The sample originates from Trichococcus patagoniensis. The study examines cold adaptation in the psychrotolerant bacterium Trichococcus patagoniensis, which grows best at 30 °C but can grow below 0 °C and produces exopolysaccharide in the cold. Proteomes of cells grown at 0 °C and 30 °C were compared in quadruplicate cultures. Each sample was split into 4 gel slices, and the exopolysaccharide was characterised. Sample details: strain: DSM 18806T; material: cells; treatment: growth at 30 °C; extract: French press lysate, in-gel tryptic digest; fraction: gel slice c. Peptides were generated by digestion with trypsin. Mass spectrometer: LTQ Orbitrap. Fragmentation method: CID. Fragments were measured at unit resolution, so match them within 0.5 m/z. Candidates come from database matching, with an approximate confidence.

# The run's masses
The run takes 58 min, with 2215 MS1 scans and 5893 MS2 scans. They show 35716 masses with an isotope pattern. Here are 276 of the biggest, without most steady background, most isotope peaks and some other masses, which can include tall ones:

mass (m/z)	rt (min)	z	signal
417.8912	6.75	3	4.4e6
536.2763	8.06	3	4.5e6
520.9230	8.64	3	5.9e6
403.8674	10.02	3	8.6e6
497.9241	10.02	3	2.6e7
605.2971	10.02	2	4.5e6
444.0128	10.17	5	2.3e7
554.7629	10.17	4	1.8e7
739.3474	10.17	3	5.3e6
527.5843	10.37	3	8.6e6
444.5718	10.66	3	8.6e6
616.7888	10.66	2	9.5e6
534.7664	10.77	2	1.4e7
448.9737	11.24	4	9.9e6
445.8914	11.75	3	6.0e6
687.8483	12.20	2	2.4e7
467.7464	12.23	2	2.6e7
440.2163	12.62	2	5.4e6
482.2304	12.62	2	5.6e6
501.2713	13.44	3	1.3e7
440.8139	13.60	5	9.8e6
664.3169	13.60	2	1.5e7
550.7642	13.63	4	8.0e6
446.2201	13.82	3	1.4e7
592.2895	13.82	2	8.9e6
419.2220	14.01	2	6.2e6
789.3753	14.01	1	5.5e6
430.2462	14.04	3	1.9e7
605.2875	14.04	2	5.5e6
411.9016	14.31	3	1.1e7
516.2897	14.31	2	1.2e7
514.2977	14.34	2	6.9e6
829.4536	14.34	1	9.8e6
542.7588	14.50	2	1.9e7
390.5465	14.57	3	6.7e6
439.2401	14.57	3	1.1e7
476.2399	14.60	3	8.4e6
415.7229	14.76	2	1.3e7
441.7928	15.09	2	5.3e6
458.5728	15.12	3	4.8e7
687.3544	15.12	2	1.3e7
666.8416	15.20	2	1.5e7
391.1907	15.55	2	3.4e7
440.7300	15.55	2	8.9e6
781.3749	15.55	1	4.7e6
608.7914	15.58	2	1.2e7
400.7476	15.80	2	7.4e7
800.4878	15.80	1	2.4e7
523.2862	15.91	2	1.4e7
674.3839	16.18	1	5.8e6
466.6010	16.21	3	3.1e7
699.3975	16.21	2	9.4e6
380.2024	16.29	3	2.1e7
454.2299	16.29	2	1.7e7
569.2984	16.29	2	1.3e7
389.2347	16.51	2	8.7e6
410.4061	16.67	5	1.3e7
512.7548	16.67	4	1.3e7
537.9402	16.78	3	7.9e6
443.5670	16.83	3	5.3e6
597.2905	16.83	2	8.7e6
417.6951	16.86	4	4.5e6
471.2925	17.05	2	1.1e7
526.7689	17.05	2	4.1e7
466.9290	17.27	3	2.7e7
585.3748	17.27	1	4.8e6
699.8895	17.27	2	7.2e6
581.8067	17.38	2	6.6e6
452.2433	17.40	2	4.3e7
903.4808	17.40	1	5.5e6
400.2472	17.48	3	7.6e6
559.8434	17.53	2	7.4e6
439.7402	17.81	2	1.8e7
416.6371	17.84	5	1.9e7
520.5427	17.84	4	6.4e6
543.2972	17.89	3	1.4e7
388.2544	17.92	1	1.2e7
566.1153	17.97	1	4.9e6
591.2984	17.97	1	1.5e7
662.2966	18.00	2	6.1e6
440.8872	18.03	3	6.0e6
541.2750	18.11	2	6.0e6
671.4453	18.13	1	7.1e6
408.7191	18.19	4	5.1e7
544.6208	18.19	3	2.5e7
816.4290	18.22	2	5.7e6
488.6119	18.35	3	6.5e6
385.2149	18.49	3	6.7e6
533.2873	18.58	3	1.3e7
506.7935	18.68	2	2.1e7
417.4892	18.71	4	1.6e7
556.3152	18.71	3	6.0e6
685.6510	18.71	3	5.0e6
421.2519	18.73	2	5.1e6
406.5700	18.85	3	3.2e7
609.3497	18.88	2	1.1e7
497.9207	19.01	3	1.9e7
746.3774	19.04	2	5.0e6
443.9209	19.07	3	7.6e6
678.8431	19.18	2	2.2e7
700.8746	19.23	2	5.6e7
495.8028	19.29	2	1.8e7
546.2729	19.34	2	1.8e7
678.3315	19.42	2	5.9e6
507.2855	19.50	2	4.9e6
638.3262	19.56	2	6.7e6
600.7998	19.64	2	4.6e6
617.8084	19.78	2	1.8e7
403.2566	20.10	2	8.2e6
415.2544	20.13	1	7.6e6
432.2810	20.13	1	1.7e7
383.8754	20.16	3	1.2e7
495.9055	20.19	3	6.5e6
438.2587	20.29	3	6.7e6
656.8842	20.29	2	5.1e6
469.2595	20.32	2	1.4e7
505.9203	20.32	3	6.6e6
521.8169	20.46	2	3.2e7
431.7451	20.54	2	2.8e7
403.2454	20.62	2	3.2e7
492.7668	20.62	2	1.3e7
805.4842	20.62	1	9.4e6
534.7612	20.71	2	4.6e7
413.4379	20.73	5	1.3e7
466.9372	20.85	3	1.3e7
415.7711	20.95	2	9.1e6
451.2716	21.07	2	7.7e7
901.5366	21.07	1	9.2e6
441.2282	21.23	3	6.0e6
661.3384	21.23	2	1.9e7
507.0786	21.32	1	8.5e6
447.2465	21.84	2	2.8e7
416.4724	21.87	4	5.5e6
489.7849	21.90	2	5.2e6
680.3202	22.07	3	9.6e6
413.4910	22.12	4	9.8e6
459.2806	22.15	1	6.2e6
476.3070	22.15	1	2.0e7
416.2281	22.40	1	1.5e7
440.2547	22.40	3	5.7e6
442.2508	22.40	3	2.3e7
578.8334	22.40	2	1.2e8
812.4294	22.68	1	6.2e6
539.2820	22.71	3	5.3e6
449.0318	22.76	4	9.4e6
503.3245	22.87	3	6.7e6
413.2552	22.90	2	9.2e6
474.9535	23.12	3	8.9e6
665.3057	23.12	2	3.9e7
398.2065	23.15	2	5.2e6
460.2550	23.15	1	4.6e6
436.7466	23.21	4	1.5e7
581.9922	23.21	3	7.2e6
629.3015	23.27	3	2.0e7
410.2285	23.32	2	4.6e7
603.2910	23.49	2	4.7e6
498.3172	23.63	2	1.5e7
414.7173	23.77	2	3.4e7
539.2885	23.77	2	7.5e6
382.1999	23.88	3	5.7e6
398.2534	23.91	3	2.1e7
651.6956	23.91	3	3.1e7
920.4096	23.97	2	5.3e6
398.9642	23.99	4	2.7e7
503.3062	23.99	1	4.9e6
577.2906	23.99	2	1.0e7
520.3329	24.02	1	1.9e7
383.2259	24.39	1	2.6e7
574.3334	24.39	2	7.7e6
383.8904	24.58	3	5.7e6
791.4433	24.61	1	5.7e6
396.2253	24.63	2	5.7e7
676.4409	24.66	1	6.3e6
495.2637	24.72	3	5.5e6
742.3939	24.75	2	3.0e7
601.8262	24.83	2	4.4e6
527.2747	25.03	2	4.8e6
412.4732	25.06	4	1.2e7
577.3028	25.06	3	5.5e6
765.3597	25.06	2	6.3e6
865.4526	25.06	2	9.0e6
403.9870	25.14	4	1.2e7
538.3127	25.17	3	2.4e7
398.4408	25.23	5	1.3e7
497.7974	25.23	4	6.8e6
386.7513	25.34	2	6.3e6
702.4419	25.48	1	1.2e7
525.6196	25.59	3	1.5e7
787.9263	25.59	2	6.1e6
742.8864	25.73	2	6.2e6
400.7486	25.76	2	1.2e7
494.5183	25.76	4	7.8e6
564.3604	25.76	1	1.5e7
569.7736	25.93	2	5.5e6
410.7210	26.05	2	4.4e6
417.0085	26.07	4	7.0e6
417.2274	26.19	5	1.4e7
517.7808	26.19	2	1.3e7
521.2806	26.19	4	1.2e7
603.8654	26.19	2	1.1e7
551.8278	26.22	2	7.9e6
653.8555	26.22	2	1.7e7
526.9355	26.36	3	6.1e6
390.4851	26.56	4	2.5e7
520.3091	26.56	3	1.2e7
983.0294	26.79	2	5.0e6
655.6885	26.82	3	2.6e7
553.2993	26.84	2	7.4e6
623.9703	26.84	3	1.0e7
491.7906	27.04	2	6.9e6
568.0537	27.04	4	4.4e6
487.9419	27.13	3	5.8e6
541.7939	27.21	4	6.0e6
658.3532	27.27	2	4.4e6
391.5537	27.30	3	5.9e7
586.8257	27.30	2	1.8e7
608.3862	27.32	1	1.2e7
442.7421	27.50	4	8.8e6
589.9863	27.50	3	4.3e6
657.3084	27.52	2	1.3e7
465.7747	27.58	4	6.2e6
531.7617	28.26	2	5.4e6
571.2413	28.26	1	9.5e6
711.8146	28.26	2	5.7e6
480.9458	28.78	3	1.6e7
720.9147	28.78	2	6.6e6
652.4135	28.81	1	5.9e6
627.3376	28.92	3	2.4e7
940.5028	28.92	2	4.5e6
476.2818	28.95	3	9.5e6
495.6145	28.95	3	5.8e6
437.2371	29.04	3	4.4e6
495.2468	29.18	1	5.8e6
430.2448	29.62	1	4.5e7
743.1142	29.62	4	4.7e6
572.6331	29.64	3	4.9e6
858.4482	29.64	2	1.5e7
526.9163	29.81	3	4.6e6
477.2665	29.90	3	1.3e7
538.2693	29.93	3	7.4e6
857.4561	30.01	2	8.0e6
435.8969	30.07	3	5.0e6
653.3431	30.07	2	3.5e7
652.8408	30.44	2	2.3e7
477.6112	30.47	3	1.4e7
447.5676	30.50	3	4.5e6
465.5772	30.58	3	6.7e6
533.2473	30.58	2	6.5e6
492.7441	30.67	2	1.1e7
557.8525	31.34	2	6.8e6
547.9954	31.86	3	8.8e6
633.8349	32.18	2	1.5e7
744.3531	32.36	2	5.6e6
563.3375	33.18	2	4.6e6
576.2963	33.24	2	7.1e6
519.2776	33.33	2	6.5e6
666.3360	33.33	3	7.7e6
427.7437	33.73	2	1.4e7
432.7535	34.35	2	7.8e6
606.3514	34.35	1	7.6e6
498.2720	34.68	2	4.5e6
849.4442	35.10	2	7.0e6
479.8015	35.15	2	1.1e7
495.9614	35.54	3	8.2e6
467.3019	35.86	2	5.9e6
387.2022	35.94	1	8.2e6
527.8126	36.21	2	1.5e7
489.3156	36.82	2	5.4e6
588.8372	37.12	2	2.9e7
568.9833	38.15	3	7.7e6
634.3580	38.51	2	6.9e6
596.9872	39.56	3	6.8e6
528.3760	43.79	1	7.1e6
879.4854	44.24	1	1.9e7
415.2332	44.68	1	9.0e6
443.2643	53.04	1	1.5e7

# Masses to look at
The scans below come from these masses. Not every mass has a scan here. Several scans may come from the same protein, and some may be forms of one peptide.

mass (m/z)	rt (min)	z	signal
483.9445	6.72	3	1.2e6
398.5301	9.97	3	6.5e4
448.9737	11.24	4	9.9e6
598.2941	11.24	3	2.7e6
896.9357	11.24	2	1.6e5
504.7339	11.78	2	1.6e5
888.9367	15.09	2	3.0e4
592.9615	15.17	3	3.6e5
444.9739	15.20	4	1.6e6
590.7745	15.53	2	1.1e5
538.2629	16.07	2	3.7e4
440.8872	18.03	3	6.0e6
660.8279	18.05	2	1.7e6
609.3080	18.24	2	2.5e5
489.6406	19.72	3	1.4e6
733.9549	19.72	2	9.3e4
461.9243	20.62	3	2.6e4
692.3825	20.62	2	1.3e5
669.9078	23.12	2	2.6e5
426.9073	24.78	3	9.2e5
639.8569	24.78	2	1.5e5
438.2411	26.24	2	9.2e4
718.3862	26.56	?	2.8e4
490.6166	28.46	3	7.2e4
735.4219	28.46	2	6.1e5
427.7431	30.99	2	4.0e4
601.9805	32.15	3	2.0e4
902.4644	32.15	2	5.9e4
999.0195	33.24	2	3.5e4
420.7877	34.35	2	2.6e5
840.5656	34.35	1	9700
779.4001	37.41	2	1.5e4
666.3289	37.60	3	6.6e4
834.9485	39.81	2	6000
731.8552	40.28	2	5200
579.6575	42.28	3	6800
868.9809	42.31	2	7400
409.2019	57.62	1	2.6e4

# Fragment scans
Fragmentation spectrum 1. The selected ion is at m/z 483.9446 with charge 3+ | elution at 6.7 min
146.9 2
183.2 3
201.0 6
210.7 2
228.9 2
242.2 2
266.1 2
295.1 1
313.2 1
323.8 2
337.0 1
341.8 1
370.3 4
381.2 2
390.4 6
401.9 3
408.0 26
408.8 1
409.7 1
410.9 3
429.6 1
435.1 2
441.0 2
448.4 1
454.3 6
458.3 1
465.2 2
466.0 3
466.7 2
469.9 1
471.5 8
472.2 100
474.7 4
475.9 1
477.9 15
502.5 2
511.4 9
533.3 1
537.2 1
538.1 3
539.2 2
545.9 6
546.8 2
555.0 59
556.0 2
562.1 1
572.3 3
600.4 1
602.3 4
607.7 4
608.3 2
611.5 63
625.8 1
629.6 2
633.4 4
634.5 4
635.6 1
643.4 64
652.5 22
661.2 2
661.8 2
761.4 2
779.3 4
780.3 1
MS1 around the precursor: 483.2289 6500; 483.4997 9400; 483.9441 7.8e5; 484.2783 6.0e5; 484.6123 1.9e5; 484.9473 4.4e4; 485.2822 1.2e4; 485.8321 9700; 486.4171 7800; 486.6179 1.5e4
Peptide candidates:
- EVLSNKPAKGHAAK, very strong, 99%
Source protein: Large ribosomal subunit protein uL3 (rplC, A0A2T5IPA3)
Identified fragments: 779.3 y8 | 390.4 y8++ | 454.3 y9++ | 511.4 y10++ | 555.0 y11++ | 408.0 y12+++ | 652.5 b13++ | 611.5 y6 or y12++ | 643.4 b13-H2O++ or a6 | 477.9 p-H2O+++ | 780.3 y8 isotope

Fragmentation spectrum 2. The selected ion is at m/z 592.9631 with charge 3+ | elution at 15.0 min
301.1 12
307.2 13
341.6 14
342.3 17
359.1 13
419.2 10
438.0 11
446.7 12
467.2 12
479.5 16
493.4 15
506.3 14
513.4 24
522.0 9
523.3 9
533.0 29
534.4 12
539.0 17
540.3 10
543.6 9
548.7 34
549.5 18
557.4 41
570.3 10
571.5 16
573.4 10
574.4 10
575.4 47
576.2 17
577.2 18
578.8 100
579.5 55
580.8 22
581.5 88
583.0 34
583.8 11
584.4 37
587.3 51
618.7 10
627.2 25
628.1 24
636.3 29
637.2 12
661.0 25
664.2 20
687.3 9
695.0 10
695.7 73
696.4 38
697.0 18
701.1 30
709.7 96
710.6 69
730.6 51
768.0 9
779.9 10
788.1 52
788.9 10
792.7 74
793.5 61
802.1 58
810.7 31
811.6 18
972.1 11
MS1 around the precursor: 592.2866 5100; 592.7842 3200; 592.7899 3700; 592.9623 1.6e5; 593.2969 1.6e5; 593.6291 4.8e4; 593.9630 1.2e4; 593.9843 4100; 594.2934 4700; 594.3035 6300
Peptide candidates:
- YHRRPGSMGAASFPSR, very strong, 99%
Source protein: Large ribosomal subunit protein uL3 (rplC, A0A2T5IPA3)
Identified fragments: 359.1 y3 | 506.3 y4 | 664.2 y6 | 534.4 y11++ | 583.0 y12++ | 661.0 y13++ | 301.1 b2 | 307.2 b4++ | 493.4 b8++ | 522.0 b9++ | 557.4 b10++ | 636.3 b12++ | 709.7 b13++ | 802.1 b15++ | 587.3 p-H2O+++

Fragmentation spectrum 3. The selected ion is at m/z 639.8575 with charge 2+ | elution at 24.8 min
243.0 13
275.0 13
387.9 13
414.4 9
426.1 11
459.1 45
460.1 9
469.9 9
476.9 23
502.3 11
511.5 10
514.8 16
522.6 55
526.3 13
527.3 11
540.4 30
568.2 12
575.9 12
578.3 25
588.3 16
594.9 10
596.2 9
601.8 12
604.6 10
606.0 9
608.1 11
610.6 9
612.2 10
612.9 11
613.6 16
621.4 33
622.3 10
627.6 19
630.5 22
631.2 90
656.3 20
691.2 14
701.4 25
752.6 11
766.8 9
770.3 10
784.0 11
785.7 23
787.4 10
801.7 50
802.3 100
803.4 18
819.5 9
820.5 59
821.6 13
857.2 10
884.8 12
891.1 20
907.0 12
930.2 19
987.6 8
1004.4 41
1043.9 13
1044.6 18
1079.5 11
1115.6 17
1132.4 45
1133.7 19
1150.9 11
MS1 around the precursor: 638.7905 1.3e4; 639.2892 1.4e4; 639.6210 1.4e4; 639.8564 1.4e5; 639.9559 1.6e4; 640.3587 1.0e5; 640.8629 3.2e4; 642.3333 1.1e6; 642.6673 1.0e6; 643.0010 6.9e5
Peptide candidates:
- SFNKTLEALQK, very strong, 99%
Source protein: Malonyl CoA-acyl carrier protein transacylase (C8U37_10976, A0A2T5IKG3)
Identified fragments: 275.0 y2 | 459.1 y4 | 588.3 y5 | 701.4 y6 | 802.3 y7 | 930.2 y8 | 1044.6 y9 | 522.6 y9++ | 596.2 y10++ | 476.9 b4 | 578.3 b5 | 691.2 b6 | 820.5 b7 | 891.1 b8 | 1004.4 b9 | 1132.4 b10 | 631.2 p-H2O++ | 803.4 y7 isotope | 821.6 b7 isotope

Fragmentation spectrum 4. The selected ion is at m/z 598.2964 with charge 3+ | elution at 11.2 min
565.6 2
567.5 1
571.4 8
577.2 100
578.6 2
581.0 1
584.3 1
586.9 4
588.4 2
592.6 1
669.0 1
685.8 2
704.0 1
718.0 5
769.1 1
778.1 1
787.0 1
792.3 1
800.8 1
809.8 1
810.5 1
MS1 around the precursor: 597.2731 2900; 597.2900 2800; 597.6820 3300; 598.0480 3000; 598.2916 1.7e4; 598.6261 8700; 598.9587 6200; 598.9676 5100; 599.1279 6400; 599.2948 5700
Peptide candidates:
- YHRRPGSM[+15.9949]GAASFPSR, strong, 90%
Source protein: Large ribosomal subunit protein uL3 (rplC, A0A2T5IPA3)
Identified fragments: 565.6 b10++ | 718.0 b13++

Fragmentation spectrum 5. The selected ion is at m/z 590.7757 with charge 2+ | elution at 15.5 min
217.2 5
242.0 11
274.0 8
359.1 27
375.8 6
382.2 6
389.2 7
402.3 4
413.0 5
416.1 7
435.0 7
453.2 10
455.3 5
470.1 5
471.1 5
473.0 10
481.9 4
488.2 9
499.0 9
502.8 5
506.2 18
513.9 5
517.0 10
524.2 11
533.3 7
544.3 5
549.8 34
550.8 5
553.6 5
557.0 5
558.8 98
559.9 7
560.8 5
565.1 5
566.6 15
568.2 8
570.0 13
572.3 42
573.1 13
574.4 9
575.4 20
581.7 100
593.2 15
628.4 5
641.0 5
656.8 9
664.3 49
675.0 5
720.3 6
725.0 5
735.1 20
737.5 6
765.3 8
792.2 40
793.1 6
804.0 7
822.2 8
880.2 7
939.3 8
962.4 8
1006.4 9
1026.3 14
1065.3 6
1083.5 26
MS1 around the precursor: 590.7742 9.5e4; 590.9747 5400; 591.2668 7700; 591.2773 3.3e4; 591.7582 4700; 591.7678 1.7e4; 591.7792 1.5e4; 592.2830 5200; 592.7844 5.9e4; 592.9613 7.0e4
Against scan 2, the neutral mass is about 596.33 Da lighter. Recurring here: that scan's y3, y4 and y6.
Peptide candidates:
- PGSM[+15.9949]GAASFPSR, very strong, 99%
Source protein: Large ribosomal subunit protein uL3 (rplC, A0A2T5IPA3)
Identified fragments: 359.1 y3 | 506.2 y4 | 593.2 y5 | 664.3 y6 | 735.1 y7 | 792.2 y8 | 939.3 y9 | 470.1 y9++ | 1026.3 y10 | 1083.5 y11 | 242.0 b3 | 389.2 b4 | 517.0 b6 | 822.2 b9 | 1006.4 b11 | 488.2 y4-H2O | 1065.3 y11-H2O | 499.0 b6-H2O | 570.0 b7-H2O | 581.7 p-H2O++ | 793.1 y8 isotope

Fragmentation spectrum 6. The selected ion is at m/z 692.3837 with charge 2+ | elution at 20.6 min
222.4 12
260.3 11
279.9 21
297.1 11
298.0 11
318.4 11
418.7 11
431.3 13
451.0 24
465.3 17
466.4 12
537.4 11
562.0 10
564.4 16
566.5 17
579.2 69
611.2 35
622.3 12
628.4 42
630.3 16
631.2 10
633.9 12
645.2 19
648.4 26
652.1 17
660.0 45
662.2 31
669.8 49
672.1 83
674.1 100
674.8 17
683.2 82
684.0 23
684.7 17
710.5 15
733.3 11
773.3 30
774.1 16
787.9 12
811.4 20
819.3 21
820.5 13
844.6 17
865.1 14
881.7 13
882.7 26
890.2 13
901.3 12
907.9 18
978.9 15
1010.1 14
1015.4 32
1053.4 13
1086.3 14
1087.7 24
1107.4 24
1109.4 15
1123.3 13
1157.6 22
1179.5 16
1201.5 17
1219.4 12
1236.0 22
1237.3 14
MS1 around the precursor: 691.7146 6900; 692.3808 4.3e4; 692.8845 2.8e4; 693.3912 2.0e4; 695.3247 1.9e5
Peptide candidates:
- LIAANQVGDQNLK, very strong, 99%
Source protein: Branched-chain amino acid aminotransferase (C8U37_12511, A0A2T5IAU0)
Identified fragments: 260.3 y2 | 674.1 y6 | 773.3 y7 | 901.3 y8 | 1015.4 y9 | 1086.3 y10 | 1157.6 y11 | 579.2 y11++ | 298.0 b3 | 611.2 b6 | 1237.3 b12 | 465.3 b5-H2O | 1107.4 b11-NH3 | 683.2 p-H2O++ | 774.1 y7 isotope

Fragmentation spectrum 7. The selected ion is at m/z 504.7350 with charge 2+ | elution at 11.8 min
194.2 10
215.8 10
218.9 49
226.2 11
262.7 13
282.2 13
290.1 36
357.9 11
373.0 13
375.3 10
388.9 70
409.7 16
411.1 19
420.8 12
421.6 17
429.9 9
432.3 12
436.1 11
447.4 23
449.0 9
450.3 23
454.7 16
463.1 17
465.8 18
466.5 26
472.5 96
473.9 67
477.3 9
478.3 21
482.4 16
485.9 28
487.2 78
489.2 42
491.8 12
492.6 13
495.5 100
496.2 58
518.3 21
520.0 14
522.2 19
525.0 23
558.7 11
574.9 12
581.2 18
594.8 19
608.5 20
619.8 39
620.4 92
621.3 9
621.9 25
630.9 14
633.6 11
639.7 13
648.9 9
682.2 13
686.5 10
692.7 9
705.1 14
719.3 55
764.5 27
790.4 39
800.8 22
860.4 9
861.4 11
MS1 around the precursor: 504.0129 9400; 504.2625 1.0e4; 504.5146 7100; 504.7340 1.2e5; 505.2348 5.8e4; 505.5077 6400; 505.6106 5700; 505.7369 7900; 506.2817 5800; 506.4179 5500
Peptide candidates:
- M[+15.9949]AAVMNAER, very strong, 99%
Source protein: Malonyl CoA-acyl carrier protein transacylase (C8U37_10976, A0A2T5IKG3)
Identified fragments: 375.3 y3 | 489.2 y4 | 620.4 y5 | 719.3 y6 | 790.4 y7 | 861.4 y8 | 218.9 b2 | 290.1 b3 | 388.9 b4 | 705.1 b7 | 495.5 p-H2O++ | 621.3 y5 isotope

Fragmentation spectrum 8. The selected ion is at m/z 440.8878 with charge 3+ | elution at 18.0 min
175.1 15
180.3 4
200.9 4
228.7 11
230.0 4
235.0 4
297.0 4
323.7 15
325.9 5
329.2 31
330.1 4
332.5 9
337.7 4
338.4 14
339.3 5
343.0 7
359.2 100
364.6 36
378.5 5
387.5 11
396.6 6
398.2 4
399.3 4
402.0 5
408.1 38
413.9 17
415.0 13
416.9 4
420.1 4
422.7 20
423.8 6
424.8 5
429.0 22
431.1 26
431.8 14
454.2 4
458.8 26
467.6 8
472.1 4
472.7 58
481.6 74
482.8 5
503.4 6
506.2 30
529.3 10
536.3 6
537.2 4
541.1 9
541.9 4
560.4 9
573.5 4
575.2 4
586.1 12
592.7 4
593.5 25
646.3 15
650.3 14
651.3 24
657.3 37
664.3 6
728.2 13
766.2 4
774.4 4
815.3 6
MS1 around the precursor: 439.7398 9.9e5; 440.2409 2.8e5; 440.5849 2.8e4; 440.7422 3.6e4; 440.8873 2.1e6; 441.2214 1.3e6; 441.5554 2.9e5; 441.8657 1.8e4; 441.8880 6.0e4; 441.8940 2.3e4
Against scan 2, the neutral mass is about 456.23 Da lighter. Shared peaks include scan 2's y3, y4 and y6. Shifted by that mass, divided by the ion's charge: scan 2's b10++ to 329.2 (b7++ here), b12++ to 408.1 (b9++ here), b13++ to 481.6 (b10++ here).
Peptide candidates:
- RPGSMGAASFPSR, very strong, 99%
Source protein: Large ribosomal subunit protein uL3 (rplC, A0A2T5IPA3)
Identified fragments: 175.1 y1 | 359.2 y3 | 506.2 y4 | 593.5 y5 | 664.3 y6 | 332.5 y6++ | 398.2 b4 | 529.3 b5 | 586.1 b6 | 657.3 b7 | 329.2 b7++ | 728.2 b8 | 364.6 b8++ | 815.3 b9 | 408.1 b9++ | 481.6 b10++ | 323.7 y6-H2O++ | 472.7 b10-H2O++

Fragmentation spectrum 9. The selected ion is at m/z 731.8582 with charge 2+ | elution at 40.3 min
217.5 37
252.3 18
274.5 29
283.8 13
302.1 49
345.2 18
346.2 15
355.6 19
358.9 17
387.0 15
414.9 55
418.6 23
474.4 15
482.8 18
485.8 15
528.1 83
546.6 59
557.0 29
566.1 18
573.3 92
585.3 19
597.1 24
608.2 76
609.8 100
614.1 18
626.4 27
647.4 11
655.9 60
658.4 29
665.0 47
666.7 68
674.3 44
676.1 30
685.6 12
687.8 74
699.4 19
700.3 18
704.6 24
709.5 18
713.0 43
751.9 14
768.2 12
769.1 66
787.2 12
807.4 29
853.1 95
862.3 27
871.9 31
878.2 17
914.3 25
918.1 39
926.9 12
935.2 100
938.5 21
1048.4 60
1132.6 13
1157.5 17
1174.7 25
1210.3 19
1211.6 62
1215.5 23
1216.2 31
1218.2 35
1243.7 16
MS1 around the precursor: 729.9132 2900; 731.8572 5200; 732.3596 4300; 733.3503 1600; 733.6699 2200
Peptide candidates:
- MIGIIGAMEEENR, very strong, 99%
Source protein: 5'-methylthioadenosine/S-adenosylhomocysteine nucleosidase (mtnN, A0A2T5IR48)
Identified fragments: 676.1 y5 | 807.4 y6 | 878.2 y7 | 935.2 y8 | 1048.4 y9 | 1218.2 y11 | 609.8 y11++ | 302.1 b3 | 414.9 b4 | 528.1 b5 | 585.3 b6 | 787.2 b8 | 387.0 a4

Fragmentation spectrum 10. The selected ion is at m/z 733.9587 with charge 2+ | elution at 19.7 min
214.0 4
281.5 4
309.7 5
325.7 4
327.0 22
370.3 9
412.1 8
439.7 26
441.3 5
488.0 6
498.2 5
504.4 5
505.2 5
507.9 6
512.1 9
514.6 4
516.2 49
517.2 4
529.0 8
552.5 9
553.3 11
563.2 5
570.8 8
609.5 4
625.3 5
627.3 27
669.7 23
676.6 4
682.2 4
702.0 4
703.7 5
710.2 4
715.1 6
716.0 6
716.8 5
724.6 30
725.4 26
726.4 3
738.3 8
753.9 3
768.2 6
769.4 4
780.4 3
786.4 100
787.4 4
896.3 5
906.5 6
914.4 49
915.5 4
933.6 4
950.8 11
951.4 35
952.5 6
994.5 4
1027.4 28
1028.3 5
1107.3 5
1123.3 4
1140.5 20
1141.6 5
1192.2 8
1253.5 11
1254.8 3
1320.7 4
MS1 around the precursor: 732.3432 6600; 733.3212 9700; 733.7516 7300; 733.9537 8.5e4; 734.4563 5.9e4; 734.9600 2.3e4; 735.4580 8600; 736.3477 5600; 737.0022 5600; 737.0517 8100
Peptide candidates:
- NVILIKGNVPGSKK, very strong, 99%
Source protein: Large ribosomal subunit protein uL3 (rplC, A0A2T5IPA3)
Identified fragments: 516.2 y5 | 786.4 y8 | 914.4 y9 | 1027.4 y10 | 1140.5 y11 | 570.8 y11++ | 1253.5 y12 | 627.3 y12++ | 214.0 b2 | 327.0 b3 | 553.3 b5 | 738.3 b7 | 951.4 b9 | 1320.7 b13 | 498.2 y5-H2O | 768.2 y8-H2O | 896.3 y9-H2O | 933.6 b9-H2O | 412.1 a4 | 724.6 p-H2O++ | 517.2 y5 isotope | 787.4 y8 isotope | 915.5 y9 isotope | 952.5 b9 isotope | 1028.3 y10 isotope | 1141.6 y11 isotope

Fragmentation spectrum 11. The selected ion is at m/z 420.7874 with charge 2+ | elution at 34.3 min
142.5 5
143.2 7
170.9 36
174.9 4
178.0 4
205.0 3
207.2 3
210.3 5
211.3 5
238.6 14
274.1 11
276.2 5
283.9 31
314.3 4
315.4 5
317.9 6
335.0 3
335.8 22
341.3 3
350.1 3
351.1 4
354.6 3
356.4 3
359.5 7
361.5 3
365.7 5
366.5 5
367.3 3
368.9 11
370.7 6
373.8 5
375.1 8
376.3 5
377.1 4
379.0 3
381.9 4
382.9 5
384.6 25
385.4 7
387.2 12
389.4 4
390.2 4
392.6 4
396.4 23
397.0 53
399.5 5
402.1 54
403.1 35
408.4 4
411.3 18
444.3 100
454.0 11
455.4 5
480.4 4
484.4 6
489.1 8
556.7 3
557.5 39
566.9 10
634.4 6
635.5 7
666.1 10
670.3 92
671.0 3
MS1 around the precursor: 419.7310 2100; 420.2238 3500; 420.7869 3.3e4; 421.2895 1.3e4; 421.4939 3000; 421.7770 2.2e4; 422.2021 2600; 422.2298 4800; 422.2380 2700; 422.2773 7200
Peptide candidates:
- AVLLGIVR, very strong, 99%
Source protein: Branched-chain amino acid aminotransferase (C8U37_12511, A0A2T5IAU0)
Identified fragments: 174.9 y1 | 274.1 y2 | 387.2 y3 | 444.3 y4 | 557.5 y5 | 670.3 y6 | 335.8 y6++ | 170.9 b2 | 283.9 b3 | 397.0 b4 | 454.0 b5 | 666.1 b7

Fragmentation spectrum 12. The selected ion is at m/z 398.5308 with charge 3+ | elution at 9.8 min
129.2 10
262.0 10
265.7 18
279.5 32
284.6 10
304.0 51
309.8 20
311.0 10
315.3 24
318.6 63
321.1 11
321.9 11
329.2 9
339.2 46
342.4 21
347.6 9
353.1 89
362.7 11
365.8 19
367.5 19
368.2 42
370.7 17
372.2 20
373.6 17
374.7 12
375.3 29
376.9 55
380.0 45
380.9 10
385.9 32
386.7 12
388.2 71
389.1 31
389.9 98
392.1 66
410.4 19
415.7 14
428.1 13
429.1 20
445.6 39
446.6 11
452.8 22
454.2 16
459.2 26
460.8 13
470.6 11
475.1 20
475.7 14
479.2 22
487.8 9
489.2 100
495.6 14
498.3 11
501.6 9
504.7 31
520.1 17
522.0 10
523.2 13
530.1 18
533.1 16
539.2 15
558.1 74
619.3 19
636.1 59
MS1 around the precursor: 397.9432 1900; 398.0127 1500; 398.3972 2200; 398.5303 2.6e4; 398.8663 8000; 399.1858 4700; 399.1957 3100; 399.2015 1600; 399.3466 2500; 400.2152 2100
Peptide candidates:
- GKMAAVM[+15.9949]NAER, very strong, 99%
Source protein: Malonyl CoA-acyl carrier protein transacylase (C8U37_10976, A0A2T5IKG3)
Identified fragments: 304.0 y2 | 489.2 y4 | 636.1 y5 | 318.6 y5++ | 368.2 y6++ | 504.7 y9++ | 388.2 b4 | 459.2 b5 | 558.1 b6 | 279.5 b6++ | 353.1 b7++ | 410.4 b8++ | 445.6 b9++

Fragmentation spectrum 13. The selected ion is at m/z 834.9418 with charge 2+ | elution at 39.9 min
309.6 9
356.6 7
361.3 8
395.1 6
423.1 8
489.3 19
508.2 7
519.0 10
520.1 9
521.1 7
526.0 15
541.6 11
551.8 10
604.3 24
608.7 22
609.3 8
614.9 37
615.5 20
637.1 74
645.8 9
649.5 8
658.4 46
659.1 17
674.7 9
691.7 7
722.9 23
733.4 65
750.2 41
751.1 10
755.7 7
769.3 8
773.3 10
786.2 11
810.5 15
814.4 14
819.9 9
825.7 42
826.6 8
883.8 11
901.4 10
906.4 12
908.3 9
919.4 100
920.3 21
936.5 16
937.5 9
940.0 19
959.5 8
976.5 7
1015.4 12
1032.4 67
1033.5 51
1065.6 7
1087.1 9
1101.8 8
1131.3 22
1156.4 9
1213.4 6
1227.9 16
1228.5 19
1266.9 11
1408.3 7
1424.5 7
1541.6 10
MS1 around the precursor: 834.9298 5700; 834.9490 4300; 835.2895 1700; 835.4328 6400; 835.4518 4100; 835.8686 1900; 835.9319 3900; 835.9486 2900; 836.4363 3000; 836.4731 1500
Peptide candidates:
- [-17.0265]-QIESPVLWEDSVRK, strong, 90%
Source protein: Malonyl CoA-acyl carrier protein transacylase (C8U37_10976, A0A2T5IKG3)
Identified fragments: 489.3 y4 | 604.3 y5 | 733.4 y6 | 919.4 y7 | 1032.4 y8 | 1131.3 y9 | 1228.5 y10 | 614.9 y10++ | 658.4 y11++ | 722.9 y12++ | 637.1 b6 | 750.2 b7 | 936.5 b8 | 1065.6 b9 | 901.4 y7-H2O | 1015.4 y8-NH3 | 423.1 b4-H2O | 609.3 a6 | 825.7 p-H2O++ | 751.1 b7 isotope | 920.3 y7 isotope | 937.5 b8 isotope | 1033.5 y8 isotope

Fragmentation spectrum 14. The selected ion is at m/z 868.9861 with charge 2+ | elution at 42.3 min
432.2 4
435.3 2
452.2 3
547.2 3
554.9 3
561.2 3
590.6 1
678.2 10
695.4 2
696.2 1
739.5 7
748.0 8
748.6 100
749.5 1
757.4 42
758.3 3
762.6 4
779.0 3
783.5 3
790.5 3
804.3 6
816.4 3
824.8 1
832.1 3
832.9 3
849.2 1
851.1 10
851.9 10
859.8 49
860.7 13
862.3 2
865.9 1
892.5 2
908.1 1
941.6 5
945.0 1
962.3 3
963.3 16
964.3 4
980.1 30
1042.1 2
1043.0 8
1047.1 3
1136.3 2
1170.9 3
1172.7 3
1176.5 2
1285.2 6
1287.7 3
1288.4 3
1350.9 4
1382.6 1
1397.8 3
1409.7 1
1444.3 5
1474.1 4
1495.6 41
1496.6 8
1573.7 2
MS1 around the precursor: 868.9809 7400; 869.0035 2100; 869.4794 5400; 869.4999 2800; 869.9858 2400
Peptide candidates:
- QIPINETAIPVEWVK, very strong, 99%
Source protein: Branched-chain amino acid aminotransferase (C8U37_12511, A0A2T5IAU0)
Identified fragments: 432.2 y3 | 561.2 y4 | 757.4 y6 | 941.6 y8 | 1495.6 y13 | 748.6 y13++ | 452.2 b4 | 435.3 b4-NH3 | 678.2 b6-NH3 | 962.3 b9-H2O | 963.3 b9-NH3 | 1287.7 b12-H2O | 859.8 p-H2O++ | 758.3 y6 isotope | 964.3 b9-NH3 isotope | 1496.6 y13 isotope

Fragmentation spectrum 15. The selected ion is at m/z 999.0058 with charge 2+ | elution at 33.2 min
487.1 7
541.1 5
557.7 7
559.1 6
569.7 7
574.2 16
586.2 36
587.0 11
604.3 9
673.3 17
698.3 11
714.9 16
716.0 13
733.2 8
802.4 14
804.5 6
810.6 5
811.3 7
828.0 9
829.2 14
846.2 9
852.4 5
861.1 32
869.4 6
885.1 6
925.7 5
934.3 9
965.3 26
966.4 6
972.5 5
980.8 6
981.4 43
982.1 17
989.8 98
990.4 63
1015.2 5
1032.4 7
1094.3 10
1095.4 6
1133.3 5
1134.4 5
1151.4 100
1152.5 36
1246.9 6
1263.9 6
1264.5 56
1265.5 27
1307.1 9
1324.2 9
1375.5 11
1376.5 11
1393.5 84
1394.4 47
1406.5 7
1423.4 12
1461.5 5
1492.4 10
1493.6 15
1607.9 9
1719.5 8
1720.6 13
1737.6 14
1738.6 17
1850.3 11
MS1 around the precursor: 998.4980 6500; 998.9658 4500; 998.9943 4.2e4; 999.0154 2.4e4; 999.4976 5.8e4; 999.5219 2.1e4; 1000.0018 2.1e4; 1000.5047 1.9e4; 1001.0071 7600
Peptide candidates:
- EFNNVELGEYEVGKEIK, very strong, 99%
Source protein: Large ribosomal subunit protein uL3 (rplC, A0A2T5IPA3)
Identified fragments: 574.2 y5 | 673.3 y6 | 802.4 y7 | 965.3 y8 | 1094.3 y9 | 1151.4 y10 | 1264.5 y11 | 1393.5 y12 | 1492.4 y13 | 861.1 y15++ | 934.3 y16++ | 604.3 b5 | 733.2 b6 | 846.2 b7 | 1032.4 b9 | 1324.2 b11 | 1423.4 b12 | 1737.6 b15 | 869.4 b15++ | 1133.3 y10-H2O | 1134.4 y10-NH3 | 1375.5 y12-H2O | 1376.5 y12-NH3 | 487.1 b4-H2O | 586.2 b5-H2O | 829.2 b7-NH3 | 885.1 b8-H2O | 1015.2 b9-NH3 | 1406.5 b12-NH3 | 1719.5 b15-H2O | 1720.6 y15 or b15-NH3 | 989.8 p-H2O++ | 966.4 y8 isotope | 1095.4 y9 isotope | 1152.5 y10 isotope | 1265.5 y11 isotope | 1394.4 y12 isotope | 1738.6 b15 isotope

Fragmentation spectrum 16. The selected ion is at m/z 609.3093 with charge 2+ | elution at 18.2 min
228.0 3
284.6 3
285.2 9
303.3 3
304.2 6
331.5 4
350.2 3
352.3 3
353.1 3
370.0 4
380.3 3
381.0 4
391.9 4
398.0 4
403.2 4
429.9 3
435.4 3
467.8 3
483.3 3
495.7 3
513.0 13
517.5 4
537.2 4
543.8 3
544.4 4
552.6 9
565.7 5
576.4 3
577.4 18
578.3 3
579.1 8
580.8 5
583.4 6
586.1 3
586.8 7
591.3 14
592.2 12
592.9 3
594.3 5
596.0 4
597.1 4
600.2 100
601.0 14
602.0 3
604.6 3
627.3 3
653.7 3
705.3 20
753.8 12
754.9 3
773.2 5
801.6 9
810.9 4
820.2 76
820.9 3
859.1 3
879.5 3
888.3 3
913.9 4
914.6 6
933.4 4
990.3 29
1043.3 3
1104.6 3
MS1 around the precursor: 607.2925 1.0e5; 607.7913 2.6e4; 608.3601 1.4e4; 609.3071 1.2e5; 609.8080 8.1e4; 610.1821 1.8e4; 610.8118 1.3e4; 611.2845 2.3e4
Peptide candidates:
- INGIDTSNVER, very strong, 99%
Source protein: Ribokinase (rbsK, A0A2T5INJ7)
Identified fragments: 304.2 y2 | 403.2 y3 | 705.3 y6 | 820.2 y7 | 933.4 y8 | 990.3 y9 | 552.6 y10++ | 228.0 b2 | 285.2 b3 | 398.0 b4 | 513.0 b5 | 1043.3 b10 | 380.3 b4-H2O | 600.2 p-H2O++

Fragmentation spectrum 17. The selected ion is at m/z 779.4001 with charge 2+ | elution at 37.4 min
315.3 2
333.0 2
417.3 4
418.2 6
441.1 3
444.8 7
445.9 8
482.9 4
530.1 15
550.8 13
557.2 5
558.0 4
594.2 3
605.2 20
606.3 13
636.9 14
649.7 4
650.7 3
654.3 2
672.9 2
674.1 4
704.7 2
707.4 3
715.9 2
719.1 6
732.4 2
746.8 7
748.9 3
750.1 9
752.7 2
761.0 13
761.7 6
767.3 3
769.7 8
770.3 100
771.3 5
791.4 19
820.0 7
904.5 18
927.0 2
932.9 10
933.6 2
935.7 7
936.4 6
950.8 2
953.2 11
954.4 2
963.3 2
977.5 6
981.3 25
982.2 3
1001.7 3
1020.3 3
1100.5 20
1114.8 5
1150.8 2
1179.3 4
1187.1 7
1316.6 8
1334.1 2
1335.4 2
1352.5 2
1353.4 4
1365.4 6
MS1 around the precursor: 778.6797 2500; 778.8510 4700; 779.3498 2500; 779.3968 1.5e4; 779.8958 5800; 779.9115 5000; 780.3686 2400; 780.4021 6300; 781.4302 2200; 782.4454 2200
Peptide candidates:
- QIESPVLWEDSVR, very strong, 99%
Source protein: Malonyl CoA-acyl carrier protein transacylase (C8U37_10976, A0A2T5IKG3)
Identified fragments: 605.2 y5 | 791.4 y6 | 904.5 y7 | 1100.5 y9 | 550.8 y9++ | 1316.6 y11 | 654.3 b6 | 767.3 b7 | 953.2 b8 | 441.1 b4-NH3 | 750.1 b7-NH3 | 936.4 b8-NH3 | 770.3 p-H2O++ | 954.4 b8 isotope

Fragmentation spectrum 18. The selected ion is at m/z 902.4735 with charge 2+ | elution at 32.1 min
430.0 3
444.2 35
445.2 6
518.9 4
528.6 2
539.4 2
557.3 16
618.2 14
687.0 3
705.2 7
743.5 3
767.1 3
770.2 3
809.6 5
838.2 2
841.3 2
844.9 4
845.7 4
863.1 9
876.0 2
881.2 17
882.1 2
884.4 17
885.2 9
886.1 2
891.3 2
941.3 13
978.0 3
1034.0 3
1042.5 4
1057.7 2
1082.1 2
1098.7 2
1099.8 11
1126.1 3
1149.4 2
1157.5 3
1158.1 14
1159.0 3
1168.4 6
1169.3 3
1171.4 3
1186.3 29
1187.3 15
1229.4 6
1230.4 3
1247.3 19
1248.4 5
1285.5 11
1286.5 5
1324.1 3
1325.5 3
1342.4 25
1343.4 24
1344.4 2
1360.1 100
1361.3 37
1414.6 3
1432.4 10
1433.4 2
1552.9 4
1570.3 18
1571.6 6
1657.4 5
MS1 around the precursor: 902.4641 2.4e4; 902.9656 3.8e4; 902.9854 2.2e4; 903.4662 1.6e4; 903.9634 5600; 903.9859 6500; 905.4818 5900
Peptide candidates:
- DAGGAFVSGTGNNVLPISK, very strong, 99%
Source protein: Branched-chain amino acid aminotransferase (C8U37_12511, A0A2T5IAU0)
Identified fragments: 444.2 y4 | 557.3 y5 | 770.2 y7 | 884.4 y8 | 941.3 y9 | 1042.5 y10 | 1186.3 y12 | 1285.5 y13 | 1432.4 y14 | 518.9 b6 | 618.2 b7 | 705.2 b8 | 863.1 b10 | 1247.3 b14 | 1570.3 b17 | 1168.4 y12-H2O | 1414.6 y14-H2O | 687.0 b8-H2O | 1229.4 b14-H2O | 1342.4 b15-H2O | 445.2 y4 isotope | 1169.3 y12-H2O isotope | 1187.3 y12 isotope | 1248.4 b14 isotope | 1286.5 y13 isotope | 1343.4 b15-H2O isotope | 1433.4 y14 isotope

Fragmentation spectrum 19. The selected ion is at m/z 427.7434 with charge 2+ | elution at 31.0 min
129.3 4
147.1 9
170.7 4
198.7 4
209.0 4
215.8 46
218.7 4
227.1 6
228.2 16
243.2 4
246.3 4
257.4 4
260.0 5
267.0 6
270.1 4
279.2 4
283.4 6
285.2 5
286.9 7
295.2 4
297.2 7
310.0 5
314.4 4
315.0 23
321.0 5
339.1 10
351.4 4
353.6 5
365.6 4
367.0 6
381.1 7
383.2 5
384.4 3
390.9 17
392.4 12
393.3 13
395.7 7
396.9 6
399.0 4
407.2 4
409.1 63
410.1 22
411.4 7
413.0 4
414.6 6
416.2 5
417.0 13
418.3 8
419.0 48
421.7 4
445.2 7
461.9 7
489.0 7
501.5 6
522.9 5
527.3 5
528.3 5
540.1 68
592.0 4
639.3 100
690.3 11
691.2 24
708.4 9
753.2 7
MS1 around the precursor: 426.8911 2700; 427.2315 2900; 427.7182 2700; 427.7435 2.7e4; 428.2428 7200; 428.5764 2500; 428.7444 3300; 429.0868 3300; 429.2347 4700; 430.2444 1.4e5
Peptide candidates:
- TNVFFVK, very strong, 99%
Source protein: Branched-chain amino acid aminotransferase (C8U37_12511, A0A2T5IAU0)
Identified fragments: 147.1 y1 | 393.3 y3 | 540.1 y4 | 639.3 y5 | 215.8 b2 | 315.0 b3 | 708.4 b6 | 228.2 y2-H2O | 297.2 b3-H2O | 690.3 b6-H2O | 691.2 b6-NH3 | 419.0 p-H2O++

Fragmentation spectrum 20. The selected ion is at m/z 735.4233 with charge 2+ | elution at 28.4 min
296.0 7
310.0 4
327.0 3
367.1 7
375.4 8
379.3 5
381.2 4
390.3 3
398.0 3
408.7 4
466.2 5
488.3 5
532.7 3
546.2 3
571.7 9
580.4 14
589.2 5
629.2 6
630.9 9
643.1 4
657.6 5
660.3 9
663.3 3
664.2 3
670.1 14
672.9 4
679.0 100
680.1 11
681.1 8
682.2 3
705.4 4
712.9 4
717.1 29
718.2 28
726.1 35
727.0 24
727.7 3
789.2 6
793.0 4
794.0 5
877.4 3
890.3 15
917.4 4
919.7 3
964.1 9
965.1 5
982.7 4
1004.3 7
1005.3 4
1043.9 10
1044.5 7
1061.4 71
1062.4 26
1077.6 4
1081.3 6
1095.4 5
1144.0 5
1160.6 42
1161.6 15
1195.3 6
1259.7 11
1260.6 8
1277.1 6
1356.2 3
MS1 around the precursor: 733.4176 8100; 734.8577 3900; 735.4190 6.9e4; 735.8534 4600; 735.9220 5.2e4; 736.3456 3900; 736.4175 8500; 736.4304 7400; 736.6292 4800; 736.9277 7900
Peptide candidates:
- IPVVGNTEATIVTR, very strong, 99%
Source protein: Malonyl CoA-acyl carrier protein transacylase (C8U37_10976, A0A2T5IKG3)
Identified fragments: 488.3 y4 | 589.2 y5 | 660.3 y6 | 789.2 y7 | 890.3 y8 | 1061.4 y10 | 1160.6 y11 | 1259.7 y12 | 679.0 y13++ | 310.0 b3 | 466.2 b5 | 580.4 b6 | 1095.4 b11 | 1044.5 y10-NH3 | 663.3 b7-H2O | 664.2 b7-NH3 | 1077.6 b11-H2O | 381.2 a4 | 726.1 p-H2O++ | 1062.4 y10 isotope | 1161.6 y11 isotope | 1260.6 y12 isotope

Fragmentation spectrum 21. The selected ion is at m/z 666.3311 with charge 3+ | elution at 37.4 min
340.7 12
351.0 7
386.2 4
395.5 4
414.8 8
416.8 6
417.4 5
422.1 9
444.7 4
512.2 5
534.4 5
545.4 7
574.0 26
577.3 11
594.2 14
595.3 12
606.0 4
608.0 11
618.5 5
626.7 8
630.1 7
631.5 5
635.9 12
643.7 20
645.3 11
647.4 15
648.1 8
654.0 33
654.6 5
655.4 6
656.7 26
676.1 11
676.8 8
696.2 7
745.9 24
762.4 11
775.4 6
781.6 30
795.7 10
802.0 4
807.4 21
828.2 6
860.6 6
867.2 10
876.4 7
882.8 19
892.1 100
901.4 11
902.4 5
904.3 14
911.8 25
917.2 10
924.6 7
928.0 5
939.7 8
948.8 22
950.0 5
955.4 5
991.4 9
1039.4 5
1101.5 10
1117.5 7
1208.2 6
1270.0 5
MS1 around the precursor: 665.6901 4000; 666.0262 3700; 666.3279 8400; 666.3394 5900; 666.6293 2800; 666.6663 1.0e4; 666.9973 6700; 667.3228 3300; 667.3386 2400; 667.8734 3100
Peptide candidates:
- SSTAAGDRM[+15.9949]DEAIIQFIR, strong, 90%
Source protein: Cell shape-determining protein MreB (mreB, A0A2T5IR81)
Identified fragments: 395.5 y6++ | 860.6 y7 | 762.4 y12++ | 955.4 y17++ | 876.4 b9-NH3 | 781.6 b15++ or y13-H2O++ | 911.8 y16++ or b17++

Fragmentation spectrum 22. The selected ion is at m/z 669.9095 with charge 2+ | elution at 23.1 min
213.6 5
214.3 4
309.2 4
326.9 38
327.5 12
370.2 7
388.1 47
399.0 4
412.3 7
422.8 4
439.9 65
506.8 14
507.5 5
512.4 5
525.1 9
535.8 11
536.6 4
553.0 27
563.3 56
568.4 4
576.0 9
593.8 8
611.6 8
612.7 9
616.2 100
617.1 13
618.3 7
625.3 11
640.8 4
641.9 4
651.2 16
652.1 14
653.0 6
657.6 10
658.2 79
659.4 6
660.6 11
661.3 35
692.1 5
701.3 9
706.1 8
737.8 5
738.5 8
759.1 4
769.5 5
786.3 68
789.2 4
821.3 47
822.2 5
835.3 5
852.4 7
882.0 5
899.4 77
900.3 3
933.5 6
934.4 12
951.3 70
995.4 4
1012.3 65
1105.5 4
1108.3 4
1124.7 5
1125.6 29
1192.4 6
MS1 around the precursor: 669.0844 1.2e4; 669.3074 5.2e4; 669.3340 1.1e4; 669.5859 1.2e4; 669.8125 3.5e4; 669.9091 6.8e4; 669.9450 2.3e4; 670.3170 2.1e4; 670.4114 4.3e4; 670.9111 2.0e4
Relative to scan 10, the neutral mass is about 128.10 Da lighter. Shared peaks include scan 10's b3, b5, b7 and b9. Moved by the same mass: scan 10's b13 to 1192.4 (b12 here), y5 to 388.1 (y4 here), y8 to 658.2 (y7 here), y9 to 786.3 (y8 here), y10 to 899.4 (y9 here).
Peptide candidates:
- NVILIKGNVPGSK, very strong, 99%
Source protein: Large ribosomal subunit protein uL3 (rplC, A0A2T5IPA3)
Identified fragments: 388.1 y4 | 658.2 y7 | 786.3 y8 | 899.4 y9 | 1012.3 y10 | 506.8 y10++ | 1125.6 y11 | 563.3 y11++ | 612.7 y12++ | 326.9 b3 | 439.9 b4 | 553.0 b5 | 738.5 b7 | 852.4 b8 | 951.3 b9 | 1105.5 b11 | 1192.4 b12 | 995.4 y10-NH3 | 835.3 b8-NH3 | 933.5 b9-H2O | 934.4 b9-NH3 | 412.3 a4 | 525.1 a5 | 660.6 p-H2O++ | 900.3 y9 isotope

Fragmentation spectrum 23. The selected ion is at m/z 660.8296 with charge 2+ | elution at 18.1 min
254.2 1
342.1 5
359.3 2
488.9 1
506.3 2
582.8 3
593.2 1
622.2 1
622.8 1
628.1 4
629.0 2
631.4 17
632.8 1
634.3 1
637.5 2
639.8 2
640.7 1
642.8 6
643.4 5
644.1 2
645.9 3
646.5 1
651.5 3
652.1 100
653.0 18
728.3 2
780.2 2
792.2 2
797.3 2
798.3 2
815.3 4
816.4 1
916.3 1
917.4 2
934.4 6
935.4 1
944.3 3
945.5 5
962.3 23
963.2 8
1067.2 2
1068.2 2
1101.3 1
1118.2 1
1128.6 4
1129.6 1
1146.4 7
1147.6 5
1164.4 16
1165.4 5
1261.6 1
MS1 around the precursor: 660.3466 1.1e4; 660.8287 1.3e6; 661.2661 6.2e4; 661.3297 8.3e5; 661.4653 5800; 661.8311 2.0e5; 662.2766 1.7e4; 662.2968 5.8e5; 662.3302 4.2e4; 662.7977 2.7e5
The same neutral mass as scan 8, at another charge and at about the same time. Recurring here: scan 8's b8, b9 and y5.
Peptide candidates:
- RPGSMGAASFPSR, very strong, 99%
Source protein: Large ribosomal subunit protein uL3 (rplC, A0A2T5IPA3)
Identified fragments: 593.2 y5 | 1164.4 y12 | 582.8 y12++ | 728.3 b8 | 815.3 b9 | 962.3 b10 | 342.1 y3-NH3 | 797.3 b9-H2O | 944.3 b10-H2O | 934.4 a10 | 652.1 p-H2O++ | 816.4 b9 isotope | 963.2 b10 isotope | 1165.4 y12 isotope

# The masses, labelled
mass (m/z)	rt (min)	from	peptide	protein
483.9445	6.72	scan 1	EVLSNKPAKGHAAK	rplC
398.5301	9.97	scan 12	GKMAAVM[+15.9949]NAER	Malonyl CoA-acyl carrier protein transacylase (A0A2T5IKG3)
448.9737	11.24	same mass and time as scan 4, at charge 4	YHRRPGSM[+15.9949]GAASFPSR	rplC
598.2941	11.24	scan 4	YHRRPGSM[+15.9949]GAASFPSR	rplC
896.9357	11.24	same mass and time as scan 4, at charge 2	YHRRPGSM[+15.9949]GAASFPSR	rplC
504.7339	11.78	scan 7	M[+15.9949]AAVMNAER	Malonyl CoA-acyl carrier protein transacylase (A0A2T5IKG3)
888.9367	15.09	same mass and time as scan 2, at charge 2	YHRRPGSMGAASFPSR	rplC
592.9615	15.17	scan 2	YHRRPGSMGAASFPSR	rplC
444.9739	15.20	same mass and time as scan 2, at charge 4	YHRRPGSMGAASFPSR	rplC
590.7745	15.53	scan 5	PGSM[+15.9949]GAASFPSR	rplC
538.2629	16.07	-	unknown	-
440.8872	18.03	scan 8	RPGSMGAASFPSR	rplC
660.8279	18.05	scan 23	RPGSMGAASFPSR	rplC
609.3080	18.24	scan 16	INGIDTSNVER	rbsK
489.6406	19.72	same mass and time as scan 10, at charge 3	NVILIKGNVPGSKK	rplC
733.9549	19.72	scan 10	NVILIKGNVPGSKK	rplC
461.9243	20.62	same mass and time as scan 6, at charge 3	LIAANQVGDQNLK	Branched-chain amino acid aminotransferase (A0A2T5IAU0)
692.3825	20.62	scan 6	LIAANQVGDQNLK	Branched-chain amino acid aminotransferase (A0A2T5IAU0)
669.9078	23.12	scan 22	NVILIKGNVPGSK	rplC
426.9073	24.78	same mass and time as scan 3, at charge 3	SFNKTLEALQK	Malonyl CoA-acyl carrier protein transacylase (A0A2T5IKG3)
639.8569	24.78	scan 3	SFNKTLEALQK	Malonyl CoA-acyl carrier protein transacylase (A0A2T5IKG3)
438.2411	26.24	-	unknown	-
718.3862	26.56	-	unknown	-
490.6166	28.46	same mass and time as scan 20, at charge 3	IPVVGNTEATIVTR	Malonyl CoA-acyl carrier protein transacylase (A0A2T5IKG3)
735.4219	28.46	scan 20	IPVVGNTEATIVTR	Malonyl CoA-acyl carrier protein transacylase (A0A2T5IKG3)
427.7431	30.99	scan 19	TNVFFVK	Branched-chain amino acid aminotransferase (A0A2T5IAU0)
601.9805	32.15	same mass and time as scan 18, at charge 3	DAGGAFVSGTGNNVLPISK	Branched-chain amino acid aminotransferase (A0A2T5IAU0)
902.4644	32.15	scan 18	DAGGAFVSGTGNNVLPISK	Branched-chain amino acid aminotransferase (A0A2T5IAU0)
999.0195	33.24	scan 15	EFNNVELGEYEVGKEIK	rplC
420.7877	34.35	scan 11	AVLLGIVR	Branched-chain amino acid aminotransferase (A0A2T5IAU0)
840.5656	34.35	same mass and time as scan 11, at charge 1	AVLLGIVR	Branched-chain amino acid aminotransferase (A0A2T5IAU0)
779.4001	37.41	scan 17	QIESPVLWEDSVR	Malonyl CoA-acyl carrier protein transacylase (A0A2T5IKG3)
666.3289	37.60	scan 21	SSTAAGDRM[+15.9949]DEAIIQFIR	mreB
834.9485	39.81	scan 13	[-17.0265]-QIESPVLWEDSVRK	Malonyl CoA-acyl carrier protein transacylase (A0A2T5IKG3)
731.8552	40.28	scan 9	MIGIIGAMEEENR	mtnN
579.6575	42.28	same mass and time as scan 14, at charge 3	QIPINETAIPVEWVK	Branched-chain amino acid aminotransferase (A0A2T5IAU0)
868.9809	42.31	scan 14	QIPINETAIPVEWVK	Branched-chain amino acid aminotransferase (A0A2T5IAU0)
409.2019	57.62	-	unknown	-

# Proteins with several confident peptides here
- Scans 1, 2, 4, 5, 8, 10, 15, 22 and 23: 7 peptides of Large ribosomal subunit protein uL3 (rplC, A0A2T5IPA3). These scans cover residues 58-71, 82-98, 139-154 and 185-198 of its 212 residues.
- Scans 3, 7, 12, 13, 17 and 20: 6 peptides of Malonyl CoA-acyl carrier protein transacylase (C8U37_10976, A0A2T5IKG3). These scans cover residues 127-137, 223-236, 246-259 and 298-308 of its 308 residues.
- Scans 6, 11, 14, 18 and 19: 5 peptides of Branched-chain amino acid aminotransferase (C8U37_12511, A0A2T5IAU0). These scans cover residues 78-90, 174-180, 191-198 and 209-242 of its 276 residues.